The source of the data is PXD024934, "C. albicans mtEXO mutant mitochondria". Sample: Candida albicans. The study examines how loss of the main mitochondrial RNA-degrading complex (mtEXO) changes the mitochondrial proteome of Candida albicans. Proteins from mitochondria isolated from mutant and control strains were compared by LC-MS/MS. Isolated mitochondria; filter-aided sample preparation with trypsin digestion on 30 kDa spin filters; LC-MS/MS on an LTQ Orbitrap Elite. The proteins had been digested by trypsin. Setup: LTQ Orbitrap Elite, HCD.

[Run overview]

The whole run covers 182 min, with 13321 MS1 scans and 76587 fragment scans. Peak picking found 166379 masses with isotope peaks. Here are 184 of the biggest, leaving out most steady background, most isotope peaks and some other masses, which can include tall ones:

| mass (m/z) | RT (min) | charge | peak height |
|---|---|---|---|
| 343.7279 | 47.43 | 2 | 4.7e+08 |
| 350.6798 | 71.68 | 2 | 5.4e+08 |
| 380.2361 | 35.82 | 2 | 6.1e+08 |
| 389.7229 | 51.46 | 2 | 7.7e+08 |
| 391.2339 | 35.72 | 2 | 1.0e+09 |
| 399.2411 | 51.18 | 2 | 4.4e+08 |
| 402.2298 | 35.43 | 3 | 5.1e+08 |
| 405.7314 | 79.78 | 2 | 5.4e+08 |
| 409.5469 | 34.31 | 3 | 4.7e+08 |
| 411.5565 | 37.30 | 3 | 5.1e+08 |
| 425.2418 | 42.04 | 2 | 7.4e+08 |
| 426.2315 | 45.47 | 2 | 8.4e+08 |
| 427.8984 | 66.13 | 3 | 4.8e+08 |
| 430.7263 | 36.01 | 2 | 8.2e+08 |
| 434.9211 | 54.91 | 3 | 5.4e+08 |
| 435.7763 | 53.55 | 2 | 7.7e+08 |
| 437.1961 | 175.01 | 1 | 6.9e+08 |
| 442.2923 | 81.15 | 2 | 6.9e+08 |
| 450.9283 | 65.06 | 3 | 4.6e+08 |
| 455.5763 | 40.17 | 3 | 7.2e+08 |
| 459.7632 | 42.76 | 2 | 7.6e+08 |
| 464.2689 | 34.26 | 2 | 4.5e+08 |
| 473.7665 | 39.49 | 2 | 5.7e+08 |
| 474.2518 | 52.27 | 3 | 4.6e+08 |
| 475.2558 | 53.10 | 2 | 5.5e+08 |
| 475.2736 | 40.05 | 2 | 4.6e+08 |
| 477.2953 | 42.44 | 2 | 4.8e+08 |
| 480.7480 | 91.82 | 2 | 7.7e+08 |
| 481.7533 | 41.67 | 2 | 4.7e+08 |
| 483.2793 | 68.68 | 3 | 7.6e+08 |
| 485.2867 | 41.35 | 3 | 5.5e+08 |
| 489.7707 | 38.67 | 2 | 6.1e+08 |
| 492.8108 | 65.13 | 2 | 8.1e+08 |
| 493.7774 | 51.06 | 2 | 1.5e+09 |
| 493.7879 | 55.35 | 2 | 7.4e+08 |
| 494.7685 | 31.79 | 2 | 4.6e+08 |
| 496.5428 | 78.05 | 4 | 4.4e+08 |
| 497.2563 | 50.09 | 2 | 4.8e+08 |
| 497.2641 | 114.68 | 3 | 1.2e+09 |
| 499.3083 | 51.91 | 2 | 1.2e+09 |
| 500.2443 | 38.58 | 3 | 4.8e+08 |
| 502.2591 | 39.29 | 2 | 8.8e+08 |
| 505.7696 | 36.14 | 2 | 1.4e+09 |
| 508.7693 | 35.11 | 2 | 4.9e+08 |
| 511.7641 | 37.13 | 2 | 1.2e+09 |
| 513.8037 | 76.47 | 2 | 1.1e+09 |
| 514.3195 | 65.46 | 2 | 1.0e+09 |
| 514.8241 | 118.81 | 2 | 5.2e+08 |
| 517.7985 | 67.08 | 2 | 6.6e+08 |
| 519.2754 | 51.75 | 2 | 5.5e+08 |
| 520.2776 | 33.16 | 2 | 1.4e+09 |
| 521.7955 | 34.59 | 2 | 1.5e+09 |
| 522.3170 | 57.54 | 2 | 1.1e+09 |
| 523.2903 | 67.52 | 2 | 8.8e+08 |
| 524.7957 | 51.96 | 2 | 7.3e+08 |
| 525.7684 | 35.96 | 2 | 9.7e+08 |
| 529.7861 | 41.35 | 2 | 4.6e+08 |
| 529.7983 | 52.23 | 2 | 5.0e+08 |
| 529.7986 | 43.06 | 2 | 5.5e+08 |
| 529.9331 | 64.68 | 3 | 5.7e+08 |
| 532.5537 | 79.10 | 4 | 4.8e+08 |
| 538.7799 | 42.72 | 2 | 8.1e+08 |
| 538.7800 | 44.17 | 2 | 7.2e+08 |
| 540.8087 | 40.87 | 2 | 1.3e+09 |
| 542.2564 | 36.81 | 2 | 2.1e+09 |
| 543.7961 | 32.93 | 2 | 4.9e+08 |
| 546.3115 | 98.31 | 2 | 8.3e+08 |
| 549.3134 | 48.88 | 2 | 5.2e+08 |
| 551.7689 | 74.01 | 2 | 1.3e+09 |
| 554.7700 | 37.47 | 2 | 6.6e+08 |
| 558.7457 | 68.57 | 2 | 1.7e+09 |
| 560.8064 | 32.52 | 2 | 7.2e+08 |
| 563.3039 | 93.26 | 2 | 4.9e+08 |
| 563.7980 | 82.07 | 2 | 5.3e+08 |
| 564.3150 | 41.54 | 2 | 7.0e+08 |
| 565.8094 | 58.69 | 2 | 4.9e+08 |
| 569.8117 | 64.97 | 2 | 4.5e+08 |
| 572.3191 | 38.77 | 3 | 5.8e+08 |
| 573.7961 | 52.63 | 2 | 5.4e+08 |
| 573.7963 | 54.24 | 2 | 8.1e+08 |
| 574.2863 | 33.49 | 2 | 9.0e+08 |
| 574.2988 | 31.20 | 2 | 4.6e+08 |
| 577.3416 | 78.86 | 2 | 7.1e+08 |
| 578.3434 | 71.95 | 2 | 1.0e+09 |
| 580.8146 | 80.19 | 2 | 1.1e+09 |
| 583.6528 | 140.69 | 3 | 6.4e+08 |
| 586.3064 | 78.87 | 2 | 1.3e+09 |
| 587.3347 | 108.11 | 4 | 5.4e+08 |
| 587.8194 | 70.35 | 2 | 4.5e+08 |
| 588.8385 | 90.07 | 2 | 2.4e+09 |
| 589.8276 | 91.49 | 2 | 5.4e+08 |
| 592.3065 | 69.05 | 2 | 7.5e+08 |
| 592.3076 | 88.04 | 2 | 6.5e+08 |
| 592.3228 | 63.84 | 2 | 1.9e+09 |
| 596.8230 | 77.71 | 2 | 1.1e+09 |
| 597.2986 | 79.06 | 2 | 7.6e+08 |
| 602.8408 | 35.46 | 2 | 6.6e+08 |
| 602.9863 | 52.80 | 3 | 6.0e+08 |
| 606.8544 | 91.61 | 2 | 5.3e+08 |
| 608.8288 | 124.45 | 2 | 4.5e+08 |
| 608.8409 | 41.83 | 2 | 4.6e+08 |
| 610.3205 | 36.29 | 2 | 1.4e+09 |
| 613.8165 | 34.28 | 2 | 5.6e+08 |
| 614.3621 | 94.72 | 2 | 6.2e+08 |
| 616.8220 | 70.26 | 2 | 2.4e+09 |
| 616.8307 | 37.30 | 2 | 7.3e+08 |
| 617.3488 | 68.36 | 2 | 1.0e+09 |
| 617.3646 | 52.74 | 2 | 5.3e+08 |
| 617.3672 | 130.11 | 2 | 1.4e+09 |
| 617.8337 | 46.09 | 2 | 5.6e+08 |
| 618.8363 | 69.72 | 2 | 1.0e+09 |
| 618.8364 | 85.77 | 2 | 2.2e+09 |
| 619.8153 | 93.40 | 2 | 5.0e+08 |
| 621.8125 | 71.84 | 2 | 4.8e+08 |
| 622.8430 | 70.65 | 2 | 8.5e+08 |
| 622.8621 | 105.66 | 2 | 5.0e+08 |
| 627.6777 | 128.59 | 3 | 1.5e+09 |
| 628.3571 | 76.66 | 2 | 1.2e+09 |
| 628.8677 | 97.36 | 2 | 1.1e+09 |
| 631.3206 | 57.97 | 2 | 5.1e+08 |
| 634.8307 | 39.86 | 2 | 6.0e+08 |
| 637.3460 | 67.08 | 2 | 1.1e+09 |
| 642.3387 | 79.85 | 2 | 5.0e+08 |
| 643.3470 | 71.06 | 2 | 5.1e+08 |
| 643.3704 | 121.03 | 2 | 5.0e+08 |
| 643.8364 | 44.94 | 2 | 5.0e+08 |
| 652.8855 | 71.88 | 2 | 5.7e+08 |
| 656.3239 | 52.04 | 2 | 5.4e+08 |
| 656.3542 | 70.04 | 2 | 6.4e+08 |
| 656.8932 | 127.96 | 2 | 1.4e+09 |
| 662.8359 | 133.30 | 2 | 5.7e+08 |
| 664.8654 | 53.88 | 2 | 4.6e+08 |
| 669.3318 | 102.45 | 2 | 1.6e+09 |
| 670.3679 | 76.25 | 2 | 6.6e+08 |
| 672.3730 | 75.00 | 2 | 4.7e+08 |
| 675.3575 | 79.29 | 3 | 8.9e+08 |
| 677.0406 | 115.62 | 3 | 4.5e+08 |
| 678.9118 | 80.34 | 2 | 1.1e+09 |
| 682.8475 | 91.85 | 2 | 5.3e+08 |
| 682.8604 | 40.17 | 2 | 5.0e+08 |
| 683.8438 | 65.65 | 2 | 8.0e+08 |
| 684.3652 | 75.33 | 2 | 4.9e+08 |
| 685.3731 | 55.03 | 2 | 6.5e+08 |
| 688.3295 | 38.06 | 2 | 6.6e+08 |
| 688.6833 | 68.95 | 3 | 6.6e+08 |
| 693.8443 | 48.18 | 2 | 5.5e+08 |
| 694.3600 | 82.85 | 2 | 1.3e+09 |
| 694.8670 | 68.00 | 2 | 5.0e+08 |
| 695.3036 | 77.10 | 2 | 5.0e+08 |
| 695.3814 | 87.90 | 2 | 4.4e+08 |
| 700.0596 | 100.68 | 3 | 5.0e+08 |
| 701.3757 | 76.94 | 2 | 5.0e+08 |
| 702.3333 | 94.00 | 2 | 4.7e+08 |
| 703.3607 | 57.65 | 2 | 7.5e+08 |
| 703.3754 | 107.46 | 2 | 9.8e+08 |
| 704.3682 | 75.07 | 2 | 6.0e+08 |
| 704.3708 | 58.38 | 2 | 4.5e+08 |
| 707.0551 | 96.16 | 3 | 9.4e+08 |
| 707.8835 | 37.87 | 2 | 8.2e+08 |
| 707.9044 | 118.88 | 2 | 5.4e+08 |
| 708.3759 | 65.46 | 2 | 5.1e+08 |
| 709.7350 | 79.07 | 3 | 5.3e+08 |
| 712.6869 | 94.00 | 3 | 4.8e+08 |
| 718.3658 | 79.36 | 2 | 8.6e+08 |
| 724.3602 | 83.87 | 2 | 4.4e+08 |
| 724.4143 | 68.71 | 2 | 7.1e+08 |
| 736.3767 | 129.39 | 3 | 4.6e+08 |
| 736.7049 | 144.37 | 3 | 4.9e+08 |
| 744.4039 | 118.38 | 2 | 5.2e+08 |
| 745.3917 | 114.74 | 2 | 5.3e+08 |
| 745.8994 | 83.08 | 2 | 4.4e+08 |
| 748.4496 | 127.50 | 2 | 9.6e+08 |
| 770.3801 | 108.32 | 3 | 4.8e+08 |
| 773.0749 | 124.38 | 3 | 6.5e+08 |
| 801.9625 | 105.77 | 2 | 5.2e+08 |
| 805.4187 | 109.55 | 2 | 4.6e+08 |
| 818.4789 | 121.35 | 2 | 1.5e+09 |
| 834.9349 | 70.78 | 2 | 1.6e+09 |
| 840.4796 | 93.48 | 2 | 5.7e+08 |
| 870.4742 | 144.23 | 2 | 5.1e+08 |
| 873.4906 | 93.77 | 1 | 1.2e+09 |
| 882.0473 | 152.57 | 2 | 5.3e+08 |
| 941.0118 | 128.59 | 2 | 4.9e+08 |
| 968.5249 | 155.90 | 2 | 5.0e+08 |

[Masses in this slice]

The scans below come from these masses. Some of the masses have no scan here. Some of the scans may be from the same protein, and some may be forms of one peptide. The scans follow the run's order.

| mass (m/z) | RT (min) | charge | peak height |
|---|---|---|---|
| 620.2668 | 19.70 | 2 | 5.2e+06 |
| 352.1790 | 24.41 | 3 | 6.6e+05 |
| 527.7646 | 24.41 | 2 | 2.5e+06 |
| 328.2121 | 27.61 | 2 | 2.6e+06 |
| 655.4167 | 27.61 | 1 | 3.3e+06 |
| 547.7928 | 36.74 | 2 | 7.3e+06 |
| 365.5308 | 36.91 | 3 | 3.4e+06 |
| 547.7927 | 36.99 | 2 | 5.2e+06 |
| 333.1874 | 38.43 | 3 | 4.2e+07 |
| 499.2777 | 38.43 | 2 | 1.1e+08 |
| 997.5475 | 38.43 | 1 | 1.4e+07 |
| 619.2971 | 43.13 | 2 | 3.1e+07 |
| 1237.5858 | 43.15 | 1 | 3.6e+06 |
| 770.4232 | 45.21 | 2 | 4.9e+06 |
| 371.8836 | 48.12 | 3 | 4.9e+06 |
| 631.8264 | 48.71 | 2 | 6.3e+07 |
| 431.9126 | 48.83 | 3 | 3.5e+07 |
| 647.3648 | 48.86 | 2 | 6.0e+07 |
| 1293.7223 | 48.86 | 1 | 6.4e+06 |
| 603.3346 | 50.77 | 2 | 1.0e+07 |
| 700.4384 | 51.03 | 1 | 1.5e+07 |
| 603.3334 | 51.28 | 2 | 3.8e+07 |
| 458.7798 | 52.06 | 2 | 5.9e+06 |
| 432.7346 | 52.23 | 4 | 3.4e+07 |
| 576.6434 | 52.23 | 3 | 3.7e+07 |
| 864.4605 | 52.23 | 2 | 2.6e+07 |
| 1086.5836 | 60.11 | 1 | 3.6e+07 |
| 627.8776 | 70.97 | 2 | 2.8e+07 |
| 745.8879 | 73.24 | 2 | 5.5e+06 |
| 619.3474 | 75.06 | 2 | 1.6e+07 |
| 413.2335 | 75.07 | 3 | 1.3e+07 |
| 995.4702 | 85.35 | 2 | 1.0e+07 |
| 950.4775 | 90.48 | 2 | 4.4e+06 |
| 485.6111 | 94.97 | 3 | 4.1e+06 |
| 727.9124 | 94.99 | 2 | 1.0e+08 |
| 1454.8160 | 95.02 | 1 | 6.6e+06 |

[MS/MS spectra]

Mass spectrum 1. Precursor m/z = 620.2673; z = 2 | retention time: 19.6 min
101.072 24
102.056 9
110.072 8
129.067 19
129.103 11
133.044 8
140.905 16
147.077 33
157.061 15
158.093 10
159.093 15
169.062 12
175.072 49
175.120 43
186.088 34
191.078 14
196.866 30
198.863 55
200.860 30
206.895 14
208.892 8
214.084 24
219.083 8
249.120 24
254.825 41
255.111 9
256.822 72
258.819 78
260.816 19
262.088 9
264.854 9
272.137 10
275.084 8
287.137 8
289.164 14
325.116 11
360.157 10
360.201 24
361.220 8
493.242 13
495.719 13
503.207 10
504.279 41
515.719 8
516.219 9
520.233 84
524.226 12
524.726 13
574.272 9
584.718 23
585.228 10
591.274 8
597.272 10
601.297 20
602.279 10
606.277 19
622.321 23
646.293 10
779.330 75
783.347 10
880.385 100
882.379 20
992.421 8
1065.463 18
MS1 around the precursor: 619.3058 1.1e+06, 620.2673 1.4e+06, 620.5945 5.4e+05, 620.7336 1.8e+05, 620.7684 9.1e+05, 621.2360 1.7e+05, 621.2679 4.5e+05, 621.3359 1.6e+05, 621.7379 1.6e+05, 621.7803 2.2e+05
Rank 1: SSGQTC[+57.0215]VC[+57.0215]ANR
Est. probability: 0.99
Peak labels: 101.072 is immonium Q; 133.044 is immonium C(cam); 147.077 is a2+; 157.061 is b2-H2O+; 158.093 is y1-NH3+; 175.072 is b2+; 175.120 is y1+; 186.088 is int. GQ; 214.084 is b3-H2O+; 262.088 is int. TC[+57.0215]; 272.137 is y2-NH3+; 287.137 is int. GQT; 289.164 is y2+; 360.157 is b4+; 360.201 is y3+; 495.719 is y8-H2O++; 503.207 is y4-NH3+; 520.233 is y4+; 524.226 is y9-H2O++; 524.726 is y9-NH3++; 602.279 is y5-NH3+; 779.330 is y6+; 880.385 is y7+; 1065.463 is y9+

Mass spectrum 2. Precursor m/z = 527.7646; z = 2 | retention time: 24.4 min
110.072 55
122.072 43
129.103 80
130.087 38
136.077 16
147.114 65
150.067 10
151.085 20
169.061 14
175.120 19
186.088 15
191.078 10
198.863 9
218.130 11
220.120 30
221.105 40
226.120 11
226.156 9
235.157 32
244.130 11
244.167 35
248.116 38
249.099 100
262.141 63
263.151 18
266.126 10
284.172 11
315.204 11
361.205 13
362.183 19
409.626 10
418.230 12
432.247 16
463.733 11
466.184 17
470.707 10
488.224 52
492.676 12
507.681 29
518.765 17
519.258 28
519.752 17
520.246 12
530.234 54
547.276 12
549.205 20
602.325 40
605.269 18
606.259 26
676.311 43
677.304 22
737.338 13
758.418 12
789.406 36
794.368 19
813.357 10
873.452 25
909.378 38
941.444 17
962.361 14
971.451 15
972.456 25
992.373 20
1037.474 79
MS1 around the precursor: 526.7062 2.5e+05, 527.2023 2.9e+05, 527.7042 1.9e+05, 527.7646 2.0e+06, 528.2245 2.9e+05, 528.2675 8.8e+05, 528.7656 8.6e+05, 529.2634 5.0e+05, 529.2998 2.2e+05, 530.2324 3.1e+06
Rank 1: QHIEDAVDK
Est. probability: 0.99
Peak labels: 110.072 is immonium H; 129.103 is y1-H2O+; 130.087 is y1-NH3+; 147.114 is y1+; 244.130 is y2-H2O+; 248.116 is b2-H2O+; 249.099 is b2-NH3+; 262.141 is y2+; 266.126 is b2+; 361.205 is y3+; 362.183 is b3-NH3+; 432.247 is y4+; 463.733 is y8++; 518.765 is precursor-H2O++; 519.258 is precursor-NH3++; 547.276 is y5+; 605.269 is b5-H2O+; 606.259 is b5-NH3+; 676.311 is y6+; 789.406 is y7+

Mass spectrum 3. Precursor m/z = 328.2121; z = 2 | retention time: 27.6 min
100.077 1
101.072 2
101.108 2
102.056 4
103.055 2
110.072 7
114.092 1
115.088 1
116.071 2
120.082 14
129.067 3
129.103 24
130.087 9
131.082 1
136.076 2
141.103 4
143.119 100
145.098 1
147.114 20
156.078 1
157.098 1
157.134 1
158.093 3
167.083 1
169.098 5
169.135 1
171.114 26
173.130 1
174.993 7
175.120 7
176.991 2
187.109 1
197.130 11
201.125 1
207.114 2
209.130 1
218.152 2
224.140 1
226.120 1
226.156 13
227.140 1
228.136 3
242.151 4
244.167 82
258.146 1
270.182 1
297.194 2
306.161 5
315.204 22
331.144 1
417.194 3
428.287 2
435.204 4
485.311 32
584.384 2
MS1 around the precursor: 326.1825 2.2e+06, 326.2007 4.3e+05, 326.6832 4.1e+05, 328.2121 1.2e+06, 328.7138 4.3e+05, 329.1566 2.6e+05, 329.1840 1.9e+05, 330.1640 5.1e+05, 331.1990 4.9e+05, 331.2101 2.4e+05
Rank 1: AVGIAPK
Est. probability: 0.99
Peak labels: 101.108 is immonium K; 129.103 is y1-H2O+; 130.087 is y1-NH3+; 141.103 is int. AP-CO; 143.119 is a2+; 147.114 is y1+; 157.098 is int. VG; 169.098 is int. AP; 171.114 is b2+; 226.156 is y2-H2O+; 227.140 is y2-NH3+; 228.136 is b3+; 242.151 is int. GIA; 244.167 is y2+; 270.182 is int. VGI; 297.194 is y3-H2O+; 315.204 is y3+; 428.287 is y4+; 485.311 is y5+; 584.384 is y6+

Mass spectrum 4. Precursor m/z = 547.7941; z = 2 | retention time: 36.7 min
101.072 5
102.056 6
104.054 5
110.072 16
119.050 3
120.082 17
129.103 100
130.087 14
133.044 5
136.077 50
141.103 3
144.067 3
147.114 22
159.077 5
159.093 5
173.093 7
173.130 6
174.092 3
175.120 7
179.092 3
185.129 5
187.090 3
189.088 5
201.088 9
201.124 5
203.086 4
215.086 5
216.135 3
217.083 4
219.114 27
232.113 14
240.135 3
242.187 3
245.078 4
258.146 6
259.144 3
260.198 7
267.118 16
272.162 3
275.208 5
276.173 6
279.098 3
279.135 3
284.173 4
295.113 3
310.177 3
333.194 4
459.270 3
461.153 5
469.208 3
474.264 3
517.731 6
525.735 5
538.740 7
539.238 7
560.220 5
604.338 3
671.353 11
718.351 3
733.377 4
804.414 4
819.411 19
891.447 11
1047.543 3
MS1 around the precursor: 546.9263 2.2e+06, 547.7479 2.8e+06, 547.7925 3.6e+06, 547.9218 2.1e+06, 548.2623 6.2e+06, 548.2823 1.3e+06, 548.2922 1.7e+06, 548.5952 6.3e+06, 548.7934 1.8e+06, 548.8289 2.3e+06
Rank 1: FKTDDEVIK
Est. probability: 0.99
Peak labels: 102.056 is immonium E; 120.082 is immonium F; 129.103 is y1-H2O+; 130.087 is y1-NH3+; 147.114 is y1+; 242.187 is y2-H2O+; 259.144 is b2-NH3+; 260.198 is y2+; 276.173 is b2+; 474.264 is y8++; 819.411 is y7+
Likely co-fragmented peptide: YMAETGVSAEEAEKK, charge 3, m/z 548.26; its peaks: 275.208 is y2+; 295.113 is b2+; 733.377 is y6+; 804.414 is y7+; 891.447 is y8+; 1047.543 is y10+

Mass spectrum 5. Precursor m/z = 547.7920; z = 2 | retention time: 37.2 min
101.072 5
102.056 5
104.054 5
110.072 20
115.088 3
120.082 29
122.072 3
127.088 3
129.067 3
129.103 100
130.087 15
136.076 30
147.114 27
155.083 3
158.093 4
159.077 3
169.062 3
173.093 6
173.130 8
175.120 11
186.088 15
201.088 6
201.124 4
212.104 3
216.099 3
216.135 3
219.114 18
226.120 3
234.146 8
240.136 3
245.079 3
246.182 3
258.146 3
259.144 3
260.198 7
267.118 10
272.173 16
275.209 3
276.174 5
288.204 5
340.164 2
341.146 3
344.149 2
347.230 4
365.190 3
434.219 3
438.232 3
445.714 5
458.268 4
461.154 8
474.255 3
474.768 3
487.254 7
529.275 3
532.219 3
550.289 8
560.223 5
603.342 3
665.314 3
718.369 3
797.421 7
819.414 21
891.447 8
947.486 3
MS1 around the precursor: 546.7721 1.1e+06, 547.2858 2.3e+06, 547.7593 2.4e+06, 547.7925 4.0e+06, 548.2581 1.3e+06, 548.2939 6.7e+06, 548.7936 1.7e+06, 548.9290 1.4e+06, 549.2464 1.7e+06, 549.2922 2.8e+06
The same precursor as scan 4. Recurring here: scan 4's b2+, y1+, y2+, y7+ and y8++.
Rank 1: FKTDDEVIK
Est. probability: 0.99
Peak labels: 102.056 is immonium E; 120.082 is immonium F; 129.103 is y1-H2O+; 130.087 is y1-NH3+; 147.114 is y1+; 259.144 is b2-NH3+; 260.198 is y2+; 276.174 is b2+; 344.149 is int. DEV; 461.154 is int. TDDE; 474.255 is y8++; 603.342 is y5+; 718.369 is y6+; 819.414 is y7+; 947.486 is y8+

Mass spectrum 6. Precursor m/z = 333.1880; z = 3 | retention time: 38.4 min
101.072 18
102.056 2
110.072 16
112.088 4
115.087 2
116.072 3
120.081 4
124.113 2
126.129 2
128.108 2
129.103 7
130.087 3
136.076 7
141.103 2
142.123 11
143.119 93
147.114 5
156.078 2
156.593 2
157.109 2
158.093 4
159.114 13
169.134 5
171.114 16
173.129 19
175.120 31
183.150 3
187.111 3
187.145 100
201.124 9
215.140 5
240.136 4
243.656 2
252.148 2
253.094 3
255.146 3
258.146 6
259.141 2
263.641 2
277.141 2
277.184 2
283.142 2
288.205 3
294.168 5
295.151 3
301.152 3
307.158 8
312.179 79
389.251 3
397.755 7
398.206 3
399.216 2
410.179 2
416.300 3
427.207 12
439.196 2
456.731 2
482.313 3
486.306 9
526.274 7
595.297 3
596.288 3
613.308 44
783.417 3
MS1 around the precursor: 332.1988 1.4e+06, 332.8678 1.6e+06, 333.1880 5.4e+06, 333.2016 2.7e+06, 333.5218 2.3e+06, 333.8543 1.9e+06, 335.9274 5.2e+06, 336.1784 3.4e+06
Rank 1: TIGISVDHR
Est. probability: 0.99
Peak labels: 110.072 is immonium H; 112.088 is immonium R-NH3; 143.119 is int. IG-CO; 156.593 is y2++; 157.109 is y1-H2O+; 158.093 is y1-NH3+; 159.114 is int. SV-CO; 171.114 is int. IG; 173.129 is int. IS-CO; 175.120 is y1+; 187.111 is int. SV; 187.145 is a2+; 201.124 is int. IS; 215.140 is b2+; 240.136 is int. GIS-H2O; 253.094 is int. DH; 258.146 is int. GIS; 263.641 is y4++; 294.168 is y2-H2O+; 295.151 is y2-NH3+; 307.158 is y5++; 312.179 is y2+; 410.179 is y3-NH3+; 427.207 is y3+; 439.196 is int. SVDH; 526.274 is y4+; 595.297 is y5-H2O+; 613.308 is y5+; 783.417 is y7+

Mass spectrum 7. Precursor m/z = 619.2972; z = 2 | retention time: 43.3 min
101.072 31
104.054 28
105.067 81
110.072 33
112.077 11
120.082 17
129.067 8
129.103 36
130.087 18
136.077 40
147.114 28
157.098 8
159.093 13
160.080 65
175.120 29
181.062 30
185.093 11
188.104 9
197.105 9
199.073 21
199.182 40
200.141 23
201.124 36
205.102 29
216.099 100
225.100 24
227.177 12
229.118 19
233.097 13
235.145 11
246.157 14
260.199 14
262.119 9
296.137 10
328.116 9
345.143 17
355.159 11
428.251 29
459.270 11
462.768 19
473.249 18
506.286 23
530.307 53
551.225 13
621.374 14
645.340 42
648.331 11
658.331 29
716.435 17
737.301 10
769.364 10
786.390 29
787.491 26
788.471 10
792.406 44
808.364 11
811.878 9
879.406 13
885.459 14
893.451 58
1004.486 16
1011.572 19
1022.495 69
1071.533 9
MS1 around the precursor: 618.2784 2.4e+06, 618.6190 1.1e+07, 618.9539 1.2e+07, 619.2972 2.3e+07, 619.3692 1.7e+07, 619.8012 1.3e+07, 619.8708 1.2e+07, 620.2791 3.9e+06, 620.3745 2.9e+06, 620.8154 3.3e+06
Rank 1: SQETFDANVAR
Est. probability: 0.99
Peak labels: 101.072 is immonium Q; 120.082 is immonium F; 175.120 is y1+; 188.104 is a2+; 199.073 is b2-NH3+; 216.099 is b2+; 246.157 is y2+; 328.116 is b3-NH3+; 345.143 is b3+; 459.270 is y4+; 530.307 is y5+; 645.340 is y6+; 792.406 is y7+; 893.451 is y8+; 1004.486 is y9-H2O+; 1022.495 is y9+

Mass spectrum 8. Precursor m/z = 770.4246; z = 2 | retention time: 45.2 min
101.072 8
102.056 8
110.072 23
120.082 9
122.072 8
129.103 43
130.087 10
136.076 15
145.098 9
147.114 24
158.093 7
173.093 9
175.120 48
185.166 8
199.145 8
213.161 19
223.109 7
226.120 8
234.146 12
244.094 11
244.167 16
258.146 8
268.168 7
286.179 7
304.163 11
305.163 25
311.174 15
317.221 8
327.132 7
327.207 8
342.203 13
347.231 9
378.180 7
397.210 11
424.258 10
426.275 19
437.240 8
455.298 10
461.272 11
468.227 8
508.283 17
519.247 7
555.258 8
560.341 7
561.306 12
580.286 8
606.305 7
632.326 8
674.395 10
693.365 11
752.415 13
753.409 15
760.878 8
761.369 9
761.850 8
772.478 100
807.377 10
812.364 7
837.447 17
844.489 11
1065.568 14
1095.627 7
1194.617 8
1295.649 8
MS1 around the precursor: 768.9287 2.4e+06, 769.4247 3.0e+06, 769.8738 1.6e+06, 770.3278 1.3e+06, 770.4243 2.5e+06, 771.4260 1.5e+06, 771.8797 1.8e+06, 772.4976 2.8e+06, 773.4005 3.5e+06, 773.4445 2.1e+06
Rank 1: DKAQHIVILDQEK selected as M+3
Est. probability: 0.65
Alternatives: none of these (confidence 0.35)
Peak labels: 101.072 is immonium Q; 102.056 is immonium E; 110.072 is immonium H; 129.103 is y1-H2O+; 130.087 is y1-NH3+; 147.114 is y1+; 226.120 is b2-H2O+; 258.146 is y2-H2O+; 519.247 is y4+; 580.286 is b5+; 632.326 is y5+; 693.365 is b6+; 844.489 is y7+

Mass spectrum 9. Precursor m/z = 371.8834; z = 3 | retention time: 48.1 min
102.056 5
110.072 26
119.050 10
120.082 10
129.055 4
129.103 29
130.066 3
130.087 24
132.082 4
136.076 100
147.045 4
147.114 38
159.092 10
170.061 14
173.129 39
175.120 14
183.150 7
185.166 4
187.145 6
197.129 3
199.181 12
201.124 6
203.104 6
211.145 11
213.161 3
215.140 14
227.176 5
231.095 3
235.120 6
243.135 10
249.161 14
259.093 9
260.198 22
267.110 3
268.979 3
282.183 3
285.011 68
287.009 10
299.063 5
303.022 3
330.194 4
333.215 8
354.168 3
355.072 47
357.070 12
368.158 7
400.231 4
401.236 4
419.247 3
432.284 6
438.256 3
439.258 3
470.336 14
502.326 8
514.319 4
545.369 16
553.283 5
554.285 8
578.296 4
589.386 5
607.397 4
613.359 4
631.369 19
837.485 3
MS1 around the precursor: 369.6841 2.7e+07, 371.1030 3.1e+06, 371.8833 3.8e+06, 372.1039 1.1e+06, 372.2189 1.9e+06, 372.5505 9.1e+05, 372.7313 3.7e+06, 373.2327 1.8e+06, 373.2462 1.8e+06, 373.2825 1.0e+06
Rank 1: YLTEHPLIK
Est. probability: 0.99
Peak labels: 102.056 is immonium E; 110.072 is immonium H; 129.103 is y1-H2O+; 130.087 is y1-NH3+; 136.076 is immonium Y; 147.114 is y1+; 187.145 is y3++; 249.161 is a2+; 260.198 is y2+; 368.158 is int. TEH; 419.247 is y7++; 470.336 is y4+; 607.397 is y5+; 837.485 is y7+

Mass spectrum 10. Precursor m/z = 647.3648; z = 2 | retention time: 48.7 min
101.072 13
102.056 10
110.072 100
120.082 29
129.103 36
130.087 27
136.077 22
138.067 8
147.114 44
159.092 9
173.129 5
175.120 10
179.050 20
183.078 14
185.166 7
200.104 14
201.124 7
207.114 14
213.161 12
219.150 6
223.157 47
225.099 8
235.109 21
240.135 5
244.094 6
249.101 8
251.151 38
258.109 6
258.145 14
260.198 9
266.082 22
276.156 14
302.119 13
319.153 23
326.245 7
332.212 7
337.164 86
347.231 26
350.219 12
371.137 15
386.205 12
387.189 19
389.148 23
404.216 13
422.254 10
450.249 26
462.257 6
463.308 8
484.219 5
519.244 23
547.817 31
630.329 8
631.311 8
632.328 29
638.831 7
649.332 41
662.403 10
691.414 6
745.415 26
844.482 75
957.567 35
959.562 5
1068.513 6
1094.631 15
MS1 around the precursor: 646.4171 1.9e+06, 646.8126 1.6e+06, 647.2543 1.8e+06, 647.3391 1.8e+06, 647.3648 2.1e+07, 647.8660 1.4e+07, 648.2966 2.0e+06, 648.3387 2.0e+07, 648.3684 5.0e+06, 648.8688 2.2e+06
Rank 1: AQHIVILDQEK
Est. probability: 0.99
Peak labels: 101.072 is immonium Q; 102.056 is immonium E; 110.072 is immonium H; 129.103 is y1-H2O+; 130.087 is y1-NH3+; 147.114 is y1+; 183.078 is b2-NH3+; 185.166 is int. IV-CO; 200.104 is b2+; 213.161 is int. IV; 223.157 is int. HI-CO; 244.094 is int. DQ; 251.151 is int. HI; 258.109 is int. QE; 258.145 is y2-H2O+; 276.156 is y2+; 319.153 is b3-H2O+; 326.245 is int. IVI; 337.164 is b3+; 350.219 is int. HIV; 386.205 is y3-H2O+; 387.189 is y3-NH3+; 404.216 is y3+; 422.254 is a4+; 450.249 is b4+; 463.308 is int. HIVI; 519.244 is y4+; 547.817 is y9++; 632.328 is y5+; 662.403 is b6+; 745.415 is y6+; 844.482 is y7+; 957.567 is y8+; 1094.631 is y9+

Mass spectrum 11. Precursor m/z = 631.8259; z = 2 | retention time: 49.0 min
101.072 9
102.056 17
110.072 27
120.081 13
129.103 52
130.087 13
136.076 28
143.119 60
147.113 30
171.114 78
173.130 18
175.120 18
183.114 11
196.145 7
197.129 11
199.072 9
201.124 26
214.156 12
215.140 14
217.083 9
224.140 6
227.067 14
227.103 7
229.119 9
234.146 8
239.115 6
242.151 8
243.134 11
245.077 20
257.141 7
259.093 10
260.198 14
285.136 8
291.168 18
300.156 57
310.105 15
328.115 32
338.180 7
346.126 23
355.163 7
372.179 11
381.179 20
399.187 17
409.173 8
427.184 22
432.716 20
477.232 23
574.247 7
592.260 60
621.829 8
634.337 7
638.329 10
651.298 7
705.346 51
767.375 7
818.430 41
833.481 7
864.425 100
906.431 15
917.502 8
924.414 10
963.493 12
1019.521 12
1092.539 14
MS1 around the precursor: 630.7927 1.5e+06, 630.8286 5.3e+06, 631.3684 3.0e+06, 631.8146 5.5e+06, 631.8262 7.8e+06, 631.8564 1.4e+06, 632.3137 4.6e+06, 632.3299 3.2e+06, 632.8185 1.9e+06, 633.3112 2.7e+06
Rank 1: AVEVPEQTAYR
Est. probability: 0.99
Peak labels: 101.072 is immonium Q; 102.056 is immonium E; 136.076 is immonium Y; 143.119 is a2+; 171.114 is b2+; 175.120 is y1+; 300.156 is b3+; 338.180 is y2+; 355.163 is int. PEQ; 432.716 is y7++; 638.329 is y5+; 767.375 is y6+; 864.425 is y7+; 963.493 is y8+; 1092.539 is y9+

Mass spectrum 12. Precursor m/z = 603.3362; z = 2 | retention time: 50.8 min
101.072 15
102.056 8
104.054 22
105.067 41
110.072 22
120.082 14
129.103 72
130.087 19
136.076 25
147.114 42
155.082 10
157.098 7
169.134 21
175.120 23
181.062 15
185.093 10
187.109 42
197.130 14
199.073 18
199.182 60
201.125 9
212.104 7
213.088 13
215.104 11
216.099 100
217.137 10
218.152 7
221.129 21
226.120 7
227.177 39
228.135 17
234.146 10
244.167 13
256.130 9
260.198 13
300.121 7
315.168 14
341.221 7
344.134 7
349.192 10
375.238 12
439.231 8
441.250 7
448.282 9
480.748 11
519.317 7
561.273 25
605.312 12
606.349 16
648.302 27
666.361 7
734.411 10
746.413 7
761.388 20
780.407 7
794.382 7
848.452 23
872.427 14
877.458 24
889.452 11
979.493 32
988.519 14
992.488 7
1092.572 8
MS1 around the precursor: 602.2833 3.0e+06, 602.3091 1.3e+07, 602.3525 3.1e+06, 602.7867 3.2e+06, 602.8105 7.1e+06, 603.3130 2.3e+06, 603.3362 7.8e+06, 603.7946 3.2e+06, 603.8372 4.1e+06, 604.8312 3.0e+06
Rank 1: ILMNQSASTLK
Est. probability: 0.99
Peak labels: 101.072 is immonium Q; 104.054 is immonium M; 129.103 is y1-H2O+; 130.087 is y1-NH3+; 147.114 is y1+; 199.182 is a2+; 227.177 is b2+; 260.198 is y2+; 448.282 is y4+; 519.317 is y5+; 606.349 is y6+; 734.411 is y7+; 848.452 is y8+; 979.493 is y9+; 1092.572 is y10+
Likely co-fragmented peptide: SQVQISPDMAK, charge 2, m/z 602.31; its peaks: 216.099 is b2+; 218.152 is y2+; 315.168 is b3+; 349.192 is y3+; 561.273 is y5+; 648.302 is y6+; 761.388 is y7+; 889.452 is y8+; 988.519 is y9+

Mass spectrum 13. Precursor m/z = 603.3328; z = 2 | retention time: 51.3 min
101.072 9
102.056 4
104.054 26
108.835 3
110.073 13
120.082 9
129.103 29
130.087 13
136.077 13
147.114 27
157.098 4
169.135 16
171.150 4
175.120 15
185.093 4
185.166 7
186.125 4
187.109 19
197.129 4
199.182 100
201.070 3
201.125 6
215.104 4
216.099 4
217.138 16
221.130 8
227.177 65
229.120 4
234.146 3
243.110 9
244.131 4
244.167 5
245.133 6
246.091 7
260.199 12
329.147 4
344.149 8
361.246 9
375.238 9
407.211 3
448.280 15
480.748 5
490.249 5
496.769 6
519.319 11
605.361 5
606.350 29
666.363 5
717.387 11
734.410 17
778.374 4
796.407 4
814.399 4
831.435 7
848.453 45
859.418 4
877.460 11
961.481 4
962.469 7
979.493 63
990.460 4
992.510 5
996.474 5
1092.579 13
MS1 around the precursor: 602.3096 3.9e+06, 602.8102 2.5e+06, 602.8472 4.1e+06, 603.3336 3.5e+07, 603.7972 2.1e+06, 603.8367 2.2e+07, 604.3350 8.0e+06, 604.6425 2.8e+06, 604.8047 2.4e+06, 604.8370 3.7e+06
Same precursor as scan 12. The peaks in common include scan 12's y2+, y4+, y5+, y6+, y7+, y8+, y9+ and y10+.
Rank 1: ILMNQSASTLK
Est. probability: 0.99
Peak labels: 101.072 is immonium Q; 104.054 is immonium M; 129.103 is y1-H2O+; 130.087 is y1-NH3+; 147.114 is y1+; 199.182 is a2+; 216.099 is int. QS; 217.138 is int. LM-CO; 227.177 is b2+; 243.110 is int. NQ; 245.133 is int. LM; 246.091 is int. MN; 260.199 is y2+; 361.246 is y3+; 448.280 is y4+; 490.249 is y9++; 519.319 is y5+; 606.350 is y6+; 717.387 is y7-NH3+; 734.410 is y7+; 848.453 is y8+; 961.481 is y9-H2O+; 962.469 is y9-NH3+; 979.493 is y9+; 1092.579 is y10+

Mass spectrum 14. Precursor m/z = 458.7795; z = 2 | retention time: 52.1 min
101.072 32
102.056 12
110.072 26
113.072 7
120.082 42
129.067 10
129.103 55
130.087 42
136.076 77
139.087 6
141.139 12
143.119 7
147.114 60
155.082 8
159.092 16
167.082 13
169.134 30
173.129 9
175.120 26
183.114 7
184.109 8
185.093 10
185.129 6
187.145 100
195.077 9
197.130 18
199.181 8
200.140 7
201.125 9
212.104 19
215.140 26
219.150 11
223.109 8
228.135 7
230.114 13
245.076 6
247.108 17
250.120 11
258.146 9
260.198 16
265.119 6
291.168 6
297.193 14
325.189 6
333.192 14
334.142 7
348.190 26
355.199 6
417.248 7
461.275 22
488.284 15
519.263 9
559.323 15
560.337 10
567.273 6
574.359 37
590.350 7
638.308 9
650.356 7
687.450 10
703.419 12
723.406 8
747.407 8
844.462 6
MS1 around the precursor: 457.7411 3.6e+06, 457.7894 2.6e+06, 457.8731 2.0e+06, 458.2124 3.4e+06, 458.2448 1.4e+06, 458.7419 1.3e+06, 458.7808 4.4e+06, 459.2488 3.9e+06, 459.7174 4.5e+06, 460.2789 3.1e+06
Rank 1: GATILLGGSK
Est. probability: 0.99
Peak labels: 101.072 is a2+; 129.067 is b2+; 129.103 is y1-H2O+; 130.087 is y1-NH3+; 147.114 is y1+; 212.104 is b3-H2O+; 228.135 is int. LGG; 230.114 is b3+; 291.168 is y3+; 325.189 is b4-H2O+; 348.190 is y4+; 461.275 is y5+; 574.359 is y6+; 687.450 is y7+

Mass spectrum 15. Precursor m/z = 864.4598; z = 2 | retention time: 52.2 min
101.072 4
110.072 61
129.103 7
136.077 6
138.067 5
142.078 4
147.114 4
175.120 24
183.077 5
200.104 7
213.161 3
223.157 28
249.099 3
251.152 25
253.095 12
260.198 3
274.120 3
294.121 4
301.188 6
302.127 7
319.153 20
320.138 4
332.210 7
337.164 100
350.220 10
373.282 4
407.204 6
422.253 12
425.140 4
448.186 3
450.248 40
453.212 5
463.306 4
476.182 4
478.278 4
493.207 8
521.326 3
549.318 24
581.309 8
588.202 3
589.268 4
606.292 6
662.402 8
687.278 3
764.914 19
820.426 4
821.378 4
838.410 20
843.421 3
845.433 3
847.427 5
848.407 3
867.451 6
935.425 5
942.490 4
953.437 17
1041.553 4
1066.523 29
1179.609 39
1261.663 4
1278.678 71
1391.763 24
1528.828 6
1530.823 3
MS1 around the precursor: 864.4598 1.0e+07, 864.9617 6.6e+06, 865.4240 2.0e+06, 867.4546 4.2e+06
Relative to scan 10, the neutral mass is about 434.19 Da heavier. The peaks in common include scan 10's b2+, b3+, b4+ and b6+. Shifted by that mass: scan 10's y1+ to 581.309 (y4+ here), y3+ to 838.410 (y6+ here), y4+ to 953.437 (y7+ here), y5+ to 1066.523 (y8+ here), y6+ to 1179.609 (y9+ here).
Rank 1: AQHIVILDQEKYDR
Est. probability: 0.99
Peak labels: 101.072 is immonium Q; 110.072 is immonium H; 136.077 is immonium Y; 175.120 is y1+; 183.077 is b2-NH3+; 200.104 is b2+; 213.161 is int. IV; 223.157 is int. HI-CO; 251.152 is int. HI; 319.153 is b3-H2O+; 320.138 is b3-NH3+; 337.164 is b3+; 350.220 is int. HIV; 422.253 is a4+; 450.248 is b4+; 453.212 is y3+; 463.306 is int. HIVI; 478.278 is int. QHIV; 521.326 is a5+; 549.318 is b5+; 581.309 is y4+; 662.402 is b6+; 764.914 is y12++; 820.426 is y13-NH3++; 821.378 is y6-NH3+; 838.410 is y6+; 935.425 is y7-H2O+; 953.437 is y7+; 1066.523 is y8+; 1179.609 is y9+; 1278.678 is y10+; 1391.763 is y11+; 1528.828 is y12+

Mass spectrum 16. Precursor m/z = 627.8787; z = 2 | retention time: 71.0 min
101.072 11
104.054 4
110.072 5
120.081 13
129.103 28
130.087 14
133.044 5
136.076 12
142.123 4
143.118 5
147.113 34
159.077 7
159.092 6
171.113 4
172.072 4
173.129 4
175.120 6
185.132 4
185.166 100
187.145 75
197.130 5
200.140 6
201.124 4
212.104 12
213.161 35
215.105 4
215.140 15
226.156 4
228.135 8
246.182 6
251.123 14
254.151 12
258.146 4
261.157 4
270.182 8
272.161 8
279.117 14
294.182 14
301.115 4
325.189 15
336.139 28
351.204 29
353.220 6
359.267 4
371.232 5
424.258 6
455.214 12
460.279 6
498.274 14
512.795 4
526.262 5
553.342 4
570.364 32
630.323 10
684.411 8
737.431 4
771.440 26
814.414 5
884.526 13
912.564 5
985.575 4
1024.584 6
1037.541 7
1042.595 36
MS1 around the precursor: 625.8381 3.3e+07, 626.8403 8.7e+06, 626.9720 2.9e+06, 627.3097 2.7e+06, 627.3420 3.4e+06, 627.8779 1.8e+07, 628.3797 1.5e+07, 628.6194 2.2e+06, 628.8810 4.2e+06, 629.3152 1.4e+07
Rank 1: VLGTLSNPNLVK
Est. probability: 0.99
Peak labels: 129.103 is y1-H2O+; 130.087 is y1-NH3+; 143.118 is int. LG-CO; 147.113 is y1+; 159.077 is int. GT; 171.113 is int. LG; 173.129 is int. LS-CO; 185.166 is a2+; 187.145 is int. TL-CO; 197.130 is int. TL-H2O; 200.140 is int. NL-CO; 201.124 is int. LS; 212.104 is int. NP; 213.161 is b2+; 215.140 is int. TL; 228.135 is int. NL; 246.182 is y2+; 254.151 is int. LGT-H2O; 270.182 is b3+; 272.161 is int. LGT; 325.189 is int. PNL; 353.220 is b4-H2O+; 359.267 is y3+; 371.232 is b4+; 424.258 is int. PNLV; 512.795 is y10-H2O++; 553.342 is b6-H2O+; 570.364 is y5+; 684.411 is y6+; 771.440 is y7+; 884.526 is y8+; 985.575 is y9+; 1024.584 is y10-H2O+; 1042.595 is y10+

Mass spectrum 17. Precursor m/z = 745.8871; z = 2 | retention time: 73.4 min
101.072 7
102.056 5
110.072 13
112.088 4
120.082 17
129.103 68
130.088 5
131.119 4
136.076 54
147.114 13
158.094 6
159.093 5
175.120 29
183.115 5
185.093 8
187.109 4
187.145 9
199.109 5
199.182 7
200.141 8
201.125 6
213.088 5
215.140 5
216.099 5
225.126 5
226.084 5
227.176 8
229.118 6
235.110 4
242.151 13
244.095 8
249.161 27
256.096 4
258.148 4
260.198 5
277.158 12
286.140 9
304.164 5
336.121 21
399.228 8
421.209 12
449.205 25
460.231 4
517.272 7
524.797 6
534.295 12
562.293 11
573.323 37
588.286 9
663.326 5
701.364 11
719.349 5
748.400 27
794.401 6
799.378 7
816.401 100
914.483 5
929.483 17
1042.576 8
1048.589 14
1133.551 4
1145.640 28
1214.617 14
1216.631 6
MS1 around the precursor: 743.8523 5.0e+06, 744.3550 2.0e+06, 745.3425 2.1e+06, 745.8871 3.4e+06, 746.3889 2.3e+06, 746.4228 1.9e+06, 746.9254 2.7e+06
Rank 1: IYGDIIPSANGTNR
Est. probability: 0.90
Peak labels: 112.088 is immonium R-NH3; 136.076 is immonium Y; 158.094 is y1-NH3+; 175.120 is y1+; 249.161 is a2+; 277.158 is b2+; 286.140 is int. GDI; 336.121 is int. YGD; 399.228 is int. GDII; 421.209 is a4+; 449.205 is b4+; 534.295 is a5+; 562.293 is b5+; 719.349 is y7+; 799.378 is y8-NH3+; 816.401 is y8+; 929.483 is y9+; 1042.576 is y10+; 1214.617 is y12+

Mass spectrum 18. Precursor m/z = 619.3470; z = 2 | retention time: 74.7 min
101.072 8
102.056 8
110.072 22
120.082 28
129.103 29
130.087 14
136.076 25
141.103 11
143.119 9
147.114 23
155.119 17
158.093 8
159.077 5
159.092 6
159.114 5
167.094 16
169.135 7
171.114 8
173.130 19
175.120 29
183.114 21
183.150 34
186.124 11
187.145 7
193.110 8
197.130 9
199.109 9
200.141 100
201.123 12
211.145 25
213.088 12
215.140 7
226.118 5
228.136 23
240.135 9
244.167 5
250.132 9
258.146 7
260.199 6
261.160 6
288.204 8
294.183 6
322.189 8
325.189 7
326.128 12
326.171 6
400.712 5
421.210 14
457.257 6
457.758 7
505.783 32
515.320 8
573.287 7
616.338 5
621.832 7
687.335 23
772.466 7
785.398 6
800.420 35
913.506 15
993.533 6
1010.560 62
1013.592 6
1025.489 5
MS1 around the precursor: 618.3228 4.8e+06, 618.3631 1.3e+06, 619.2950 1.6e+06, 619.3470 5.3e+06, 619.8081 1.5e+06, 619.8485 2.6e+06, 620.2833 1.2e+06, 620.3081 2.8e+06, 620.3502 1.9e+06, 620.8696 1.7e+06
Rank 1: NLPLLNNHFR
Est. probability: 0.99
Peak labels: 110.072 is immonium H; 120.082 is immonium F; 158.093 is y1-NH3+; 175.120 is y1+; 183.150 is int. LP-CO; 200.141 is a2+; 211.145 is int. LP; 228.136 is b2+; 322.189 is y2+; 325.189 is b3+; 400.712 is y6++; 457.257 is y7++; 505.783 is y8++; 573.287 is y4+; 687.335 is y5+; 800.420 is y6+; 913.506 is y7+; 993.533 is y8-NH3+; 1010.560 is y8+

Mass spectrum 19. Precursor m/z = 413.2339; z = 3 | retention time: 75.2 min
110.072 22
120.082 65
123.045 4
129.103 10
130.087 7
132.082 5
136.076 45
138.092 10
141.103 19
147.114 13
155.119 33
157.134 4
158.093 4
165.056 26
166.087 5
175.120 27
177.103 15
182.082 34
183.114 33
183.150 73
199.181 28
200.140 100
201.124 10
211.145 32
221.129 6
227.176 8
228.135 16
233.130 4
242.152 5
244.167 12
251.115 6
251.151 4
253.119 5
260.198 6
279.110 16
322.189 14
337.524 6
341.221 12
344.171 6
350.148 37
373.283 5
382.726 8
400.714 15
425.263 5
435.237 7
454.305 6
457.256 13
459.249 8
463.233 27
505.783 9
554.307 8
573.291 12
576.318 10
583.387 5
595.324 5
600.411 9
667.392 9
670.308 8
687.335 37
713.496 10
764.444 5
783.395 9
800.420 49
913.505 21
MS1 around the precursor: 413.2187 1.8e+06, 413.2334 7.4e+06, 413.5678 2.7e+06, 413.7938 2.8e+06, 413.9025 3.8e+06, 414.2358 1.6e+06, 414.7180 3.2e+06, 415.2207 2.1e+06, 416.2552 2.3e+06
The same neutral mass as scan 18, at another charge and at about the same time. Recurring here: scan 18's y2+, y4+, y5+, y6+, y6++, y7+, y7++ and y8++.
Rank 1: NLPLLNNHFR
Est. probability: 0.99
Peak labels: 110.072 is immonium H; 120.082 is immonium F; 158.093 is y1-NH3+; 175.120 is y1+; 200.140 is a2+; 228.135 is b2+; 322.189 is y2+; 337.524 is y8+++; 341.221 is int. LLN; 344.171 is y5++; 400.714 is y6++; 457.256 is y7++; 459.249 is y3+; 505.783 is y8++; 573.291 is y4+; 670.308 is y5-NH3+; 687.335 is y5+; 783.395 is y6-NH3+; 800.420 is y6+; 913.505 is y7+

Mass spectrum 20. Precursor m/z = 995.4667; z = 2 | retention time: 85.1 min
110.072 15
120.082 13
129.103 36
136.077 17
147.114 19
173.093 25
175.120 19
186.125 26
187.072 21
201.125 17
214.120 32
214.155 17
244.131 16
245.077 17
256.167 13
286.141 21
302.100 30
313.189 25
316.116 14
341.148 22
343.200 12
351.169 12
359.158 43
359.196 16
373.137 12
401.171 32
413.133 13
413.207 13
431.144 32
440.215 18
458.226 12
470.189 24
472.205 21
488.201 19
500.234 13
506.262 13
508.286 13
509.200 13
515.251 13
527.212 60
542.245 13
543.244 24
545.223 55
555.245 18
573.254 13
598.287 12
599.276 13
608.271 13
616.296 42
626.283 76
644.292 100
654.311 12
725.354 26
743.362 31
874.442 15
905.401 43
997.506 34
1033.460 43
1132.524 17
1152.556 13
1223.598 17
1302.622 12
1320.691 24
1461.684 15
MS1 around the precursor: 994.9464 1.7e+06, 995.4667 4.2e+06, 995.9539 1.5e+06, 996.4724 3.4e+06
Rank 1: no peptide assigned

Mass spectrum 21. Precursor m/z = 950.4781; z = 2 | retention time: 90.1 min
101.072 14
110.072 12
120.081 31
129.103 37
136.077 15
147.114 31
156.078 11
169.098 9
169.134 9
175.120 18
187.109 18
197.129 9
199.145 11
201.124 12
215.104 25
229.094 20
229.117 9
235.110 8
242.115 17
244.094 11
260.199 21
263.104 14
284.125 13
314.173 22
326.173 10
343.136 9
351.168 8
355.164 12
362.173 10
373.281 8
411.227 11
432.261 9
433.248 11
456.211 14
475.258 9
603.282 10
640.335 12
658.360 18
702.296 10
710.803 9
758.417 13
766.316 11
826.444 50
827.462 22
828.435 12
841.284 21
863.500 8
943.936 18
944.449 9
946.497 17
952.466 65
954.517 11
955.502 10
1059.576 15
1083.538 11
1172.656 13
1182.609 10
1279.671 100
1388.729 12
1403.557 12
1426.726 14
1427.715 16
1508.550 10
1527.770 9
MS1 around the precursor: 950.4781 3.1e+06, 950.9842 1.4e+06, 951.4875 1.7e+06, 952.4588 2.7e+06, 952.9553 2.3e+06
Rank 1: DVSATFPVEQPAPESGLR
Est. probability: 0.99
Peak labels: 101.072 is immonium Q; 120.081 is immonium F; 175.120 is y1+; 187.109 is a2+; 215.104 is b2+; 284.125 is b3-H2O+; 326.173 is int. PVE; 355.164 is b4-H2O+; 432.261 is y4+; 456.211 is b5-H2O+; 603.282 is b6-H2O+; 640.335 is y12++; 658.360 is y6+; 826.444 is y8+; 954.517 is y9+; 1083.538 is y10+; 1182.609 is y11+; 1279.671 is y12+; 1426.726 is y13+; 1527.770 is y14+

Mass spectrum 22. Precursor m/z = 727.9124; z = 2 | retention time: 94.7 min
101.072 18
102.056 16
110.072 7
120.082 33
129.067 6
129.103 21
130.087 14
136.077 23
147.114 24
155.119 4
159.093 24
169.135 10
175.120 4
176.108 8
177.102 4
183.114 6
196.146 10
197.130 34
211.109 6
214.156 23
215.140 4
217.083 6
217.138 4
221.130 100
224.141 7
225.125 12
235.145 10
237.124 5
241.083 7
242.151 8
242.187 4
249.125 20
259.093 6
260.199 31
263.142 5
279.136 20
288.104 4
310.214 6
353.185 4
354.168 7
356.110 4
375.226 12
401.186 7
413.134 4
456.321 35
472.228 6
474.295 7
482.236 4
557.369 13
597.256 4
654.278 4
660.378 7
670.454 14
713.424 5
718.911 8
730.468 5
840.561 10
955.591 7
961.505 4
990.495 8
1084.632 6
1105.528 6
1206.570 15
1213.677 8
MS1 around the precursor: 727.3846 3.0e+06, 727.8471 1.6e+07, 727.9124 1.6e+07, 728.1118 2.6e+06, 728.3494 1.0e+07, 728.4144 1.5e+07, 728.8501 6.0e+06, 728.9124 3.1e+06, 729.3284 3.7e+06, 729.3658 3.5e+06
Rank 1: QLEEDGIITPVLK
Est. probability: 0.99
Peak labels: 101.072 is a1+; 102.056 is immonium E; 129.103 is y1-H2O+; 130.087 is y1-NH3+; 147.114 is y1+; 214.156 is a2+; 224.141 is b2-H2O+; 225.125 is b2-NH3+; 242.151 is b2+; 242.187 is y2-H2O+; 260.199 is y2+; 310.214 is int. PVL; 353.185 is b3-H2O+; 354.168 is b3-NH3+; 456.321 is y4+; 557.369 is y5+; 597.256 is b5-H2O+; 654.278 is b6-H2O+; 670.454 is y6+; 718.911 is precursor-H2O++; 840.561 is y8+; 955.591 is y9+; 1084.632 is y10+; 1213.677 is y11+
Likely co-fragmented peptide: TFTDSNEWVDLK, charge 2, m/z 727.84; its peaks: 249.125 is b2+; 375.226 is y3+; 474.295 is y4+; 660.378 is y5+; 990.495 is y8+; 1105.528 is y9+; 1206.570 is y10+

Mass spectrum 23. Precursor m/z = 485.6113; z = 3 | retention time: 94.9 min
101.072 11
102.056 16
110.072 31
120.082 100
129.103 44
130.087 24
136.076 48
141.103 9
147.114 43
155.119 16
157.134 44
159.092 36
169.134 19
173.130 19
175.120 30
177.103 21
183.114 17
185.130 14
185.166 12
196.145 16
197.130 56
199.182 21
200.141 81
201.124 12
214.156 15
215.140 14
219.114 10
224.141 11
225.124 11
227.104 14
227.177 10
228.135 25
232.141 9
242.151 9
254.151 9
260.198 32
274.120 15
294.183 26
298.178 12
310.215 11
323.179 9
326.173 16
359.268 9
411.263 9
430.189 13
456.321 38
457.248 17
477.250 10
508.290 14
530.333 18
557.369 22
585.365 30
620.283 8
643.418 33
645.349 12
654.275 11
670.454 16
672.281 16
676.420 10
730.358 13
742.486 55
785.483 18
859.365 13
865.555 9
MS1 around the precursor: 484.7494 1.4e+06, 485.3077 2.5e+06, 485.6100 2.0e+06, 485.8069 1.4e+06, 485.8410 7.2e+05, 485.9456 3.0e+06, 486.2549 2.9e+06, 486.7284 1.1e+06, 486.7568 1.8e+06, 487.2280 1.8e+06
The same neutral mass as scan 22, in a different charge state and at about the same time. Shared peaks include that scan's b2+, y1+, y2+, y4+, y5+ and y6+.
Rank 1: QLEEDGIITPVLK
Est. probability: 0.99
Peak labels: 101.072 is a1+; 102.056 is immonium E; 129.103 is y1-H2O+; 130.087 is y1-NH3+; 147.114 is y1+; 214.156 is a2+; 224.141 is b2-H2O+; 225.124 is b2-NH3+; 242.151 is b2+; 260.198 is y2+; 359.268 is y3+; 456.321 is y4+; 557.369 is y5+; 654.275 is b6-H2O+; 670.454 is y6+; 672.281 is b6+

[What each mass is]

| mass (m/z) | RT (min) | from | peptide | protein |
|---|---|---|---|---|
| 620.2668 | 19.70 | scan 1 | SSGQTC[+57.0215]VC[+57.0215]ANR | UGA2 |
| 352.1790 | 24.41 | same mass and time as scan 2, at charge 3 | QHIEDAVDK | UGA2 |
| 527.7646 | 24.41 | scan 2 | QHIEDAVDK | UGA2 |
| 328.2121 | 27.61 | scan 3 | AVGIAPK | RPL13 |
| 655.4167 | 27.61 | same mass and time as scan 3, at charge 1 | AVGIAPK | RPL13 |
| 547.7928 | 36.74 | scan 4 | FKTDDEVIK | UGA2 |
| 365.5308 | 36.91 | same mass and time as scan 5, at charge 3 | FKTDDEVIK | UGA2 |
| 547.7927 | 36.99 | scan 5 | FKTDDEVIK | UGA2 |
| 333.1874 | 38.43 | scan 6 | TIGISVDHR | RPL13 |
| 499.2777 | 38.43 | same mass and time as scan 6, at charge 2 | TIGISVDHR | RPL13 |
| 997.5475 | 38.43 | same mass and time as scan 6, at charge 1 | TIGISVDHR | RPL13 |
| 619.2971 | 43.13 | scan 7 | SQETFDANVAR | RPL13 |
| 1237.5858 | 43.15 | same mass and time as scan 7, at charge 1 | SQETFDANVAR | RPL13 |
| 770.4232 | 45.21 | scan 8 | DKAQHIVILDQEK selected as M+3 (uncertain) | RPS25B, if the peptide is right |
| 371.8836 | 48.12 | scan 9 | YLTEHPLIK | UGA2 |
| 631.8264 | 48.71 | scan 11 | AVEVPEQTAYR | RPL13 |
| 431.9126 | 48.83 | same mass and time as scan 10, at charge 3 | AQHIVILDQEK | RPS25B |
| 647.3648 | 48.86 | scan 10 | AQHIVILDQEK | RPS25B |
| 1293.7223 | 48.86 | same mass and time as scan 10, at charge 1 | AQHIVILDQEK | RPS25B |
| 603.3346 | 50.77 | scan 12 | ILMNQSASTLK | UGA2 |
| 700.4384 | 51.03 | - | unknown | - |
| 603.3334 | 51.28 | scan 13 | ILMNQSASTLK | UGA2 |
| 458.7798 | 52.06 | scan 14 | GATILLGGSK | UGA2 |
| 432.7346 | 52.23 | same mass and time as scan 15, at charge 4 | AQHIVILDQEKYDR | RPS25B |
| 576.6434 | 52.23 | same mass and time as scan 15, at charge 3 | AQHIVILDQEKYDR | RPS25B |
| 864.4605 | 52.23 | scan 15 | AQHIVILDQEKYDR | RPS25B |
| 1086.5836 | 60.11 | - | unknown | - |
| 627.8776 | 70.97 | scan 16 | VLGTLSNPNLVK | UGA2 |
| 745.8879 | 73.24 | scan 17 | IYGDIIPSANGTNR | UGA2 |
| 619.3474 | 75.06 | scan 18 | NLPLLNNHFR | RPL13 |
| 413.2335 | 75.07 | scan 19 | NLPLLNNHFR | RPL13 |
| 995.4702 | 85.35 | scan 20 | unknown | - |
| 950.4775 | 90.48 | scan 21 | DVSATFPVEQPAPESGLR | RPL13 |
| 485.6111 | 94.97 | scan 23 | QLEEDGIITPVLK | RPS25B |
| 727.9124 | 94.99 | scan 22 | QLEEDGIITPVLK | RPS25B |
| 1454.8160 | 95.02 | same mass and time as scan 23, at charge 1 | QLEEDGIITPVLK | RPS25B |

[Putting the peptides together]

- Scans 1, 2, 4, 5, 9, 12, 13, 14, 16 and 17: 8 peptides of Succinate-semialdehyde dehydrogenase (UGA2, Q59T88). These scans cover residues 16-27, 147-160, 241-249, 262-272, 306-316, 365-383 and 421-429 of its 509 residues.
- Scans 3, 6, 7, 11, 18, 19 and 21: 6 peptides of Large ribosomal subunit protein eL13 (RPL13, O59931). These scans cover residues 6-15, 82-88, 92-100, 105-115 and 142-170 of its 202 residues.
- Scans 10, 15, 22 and 23: 3 peptides of Small ribosomal subunit protein eS25 (RPS25B, A0A1D8PNQ6). These scans cover residues 36-49 and 82-94 of its 105 residues. Scan 8 may belong here too.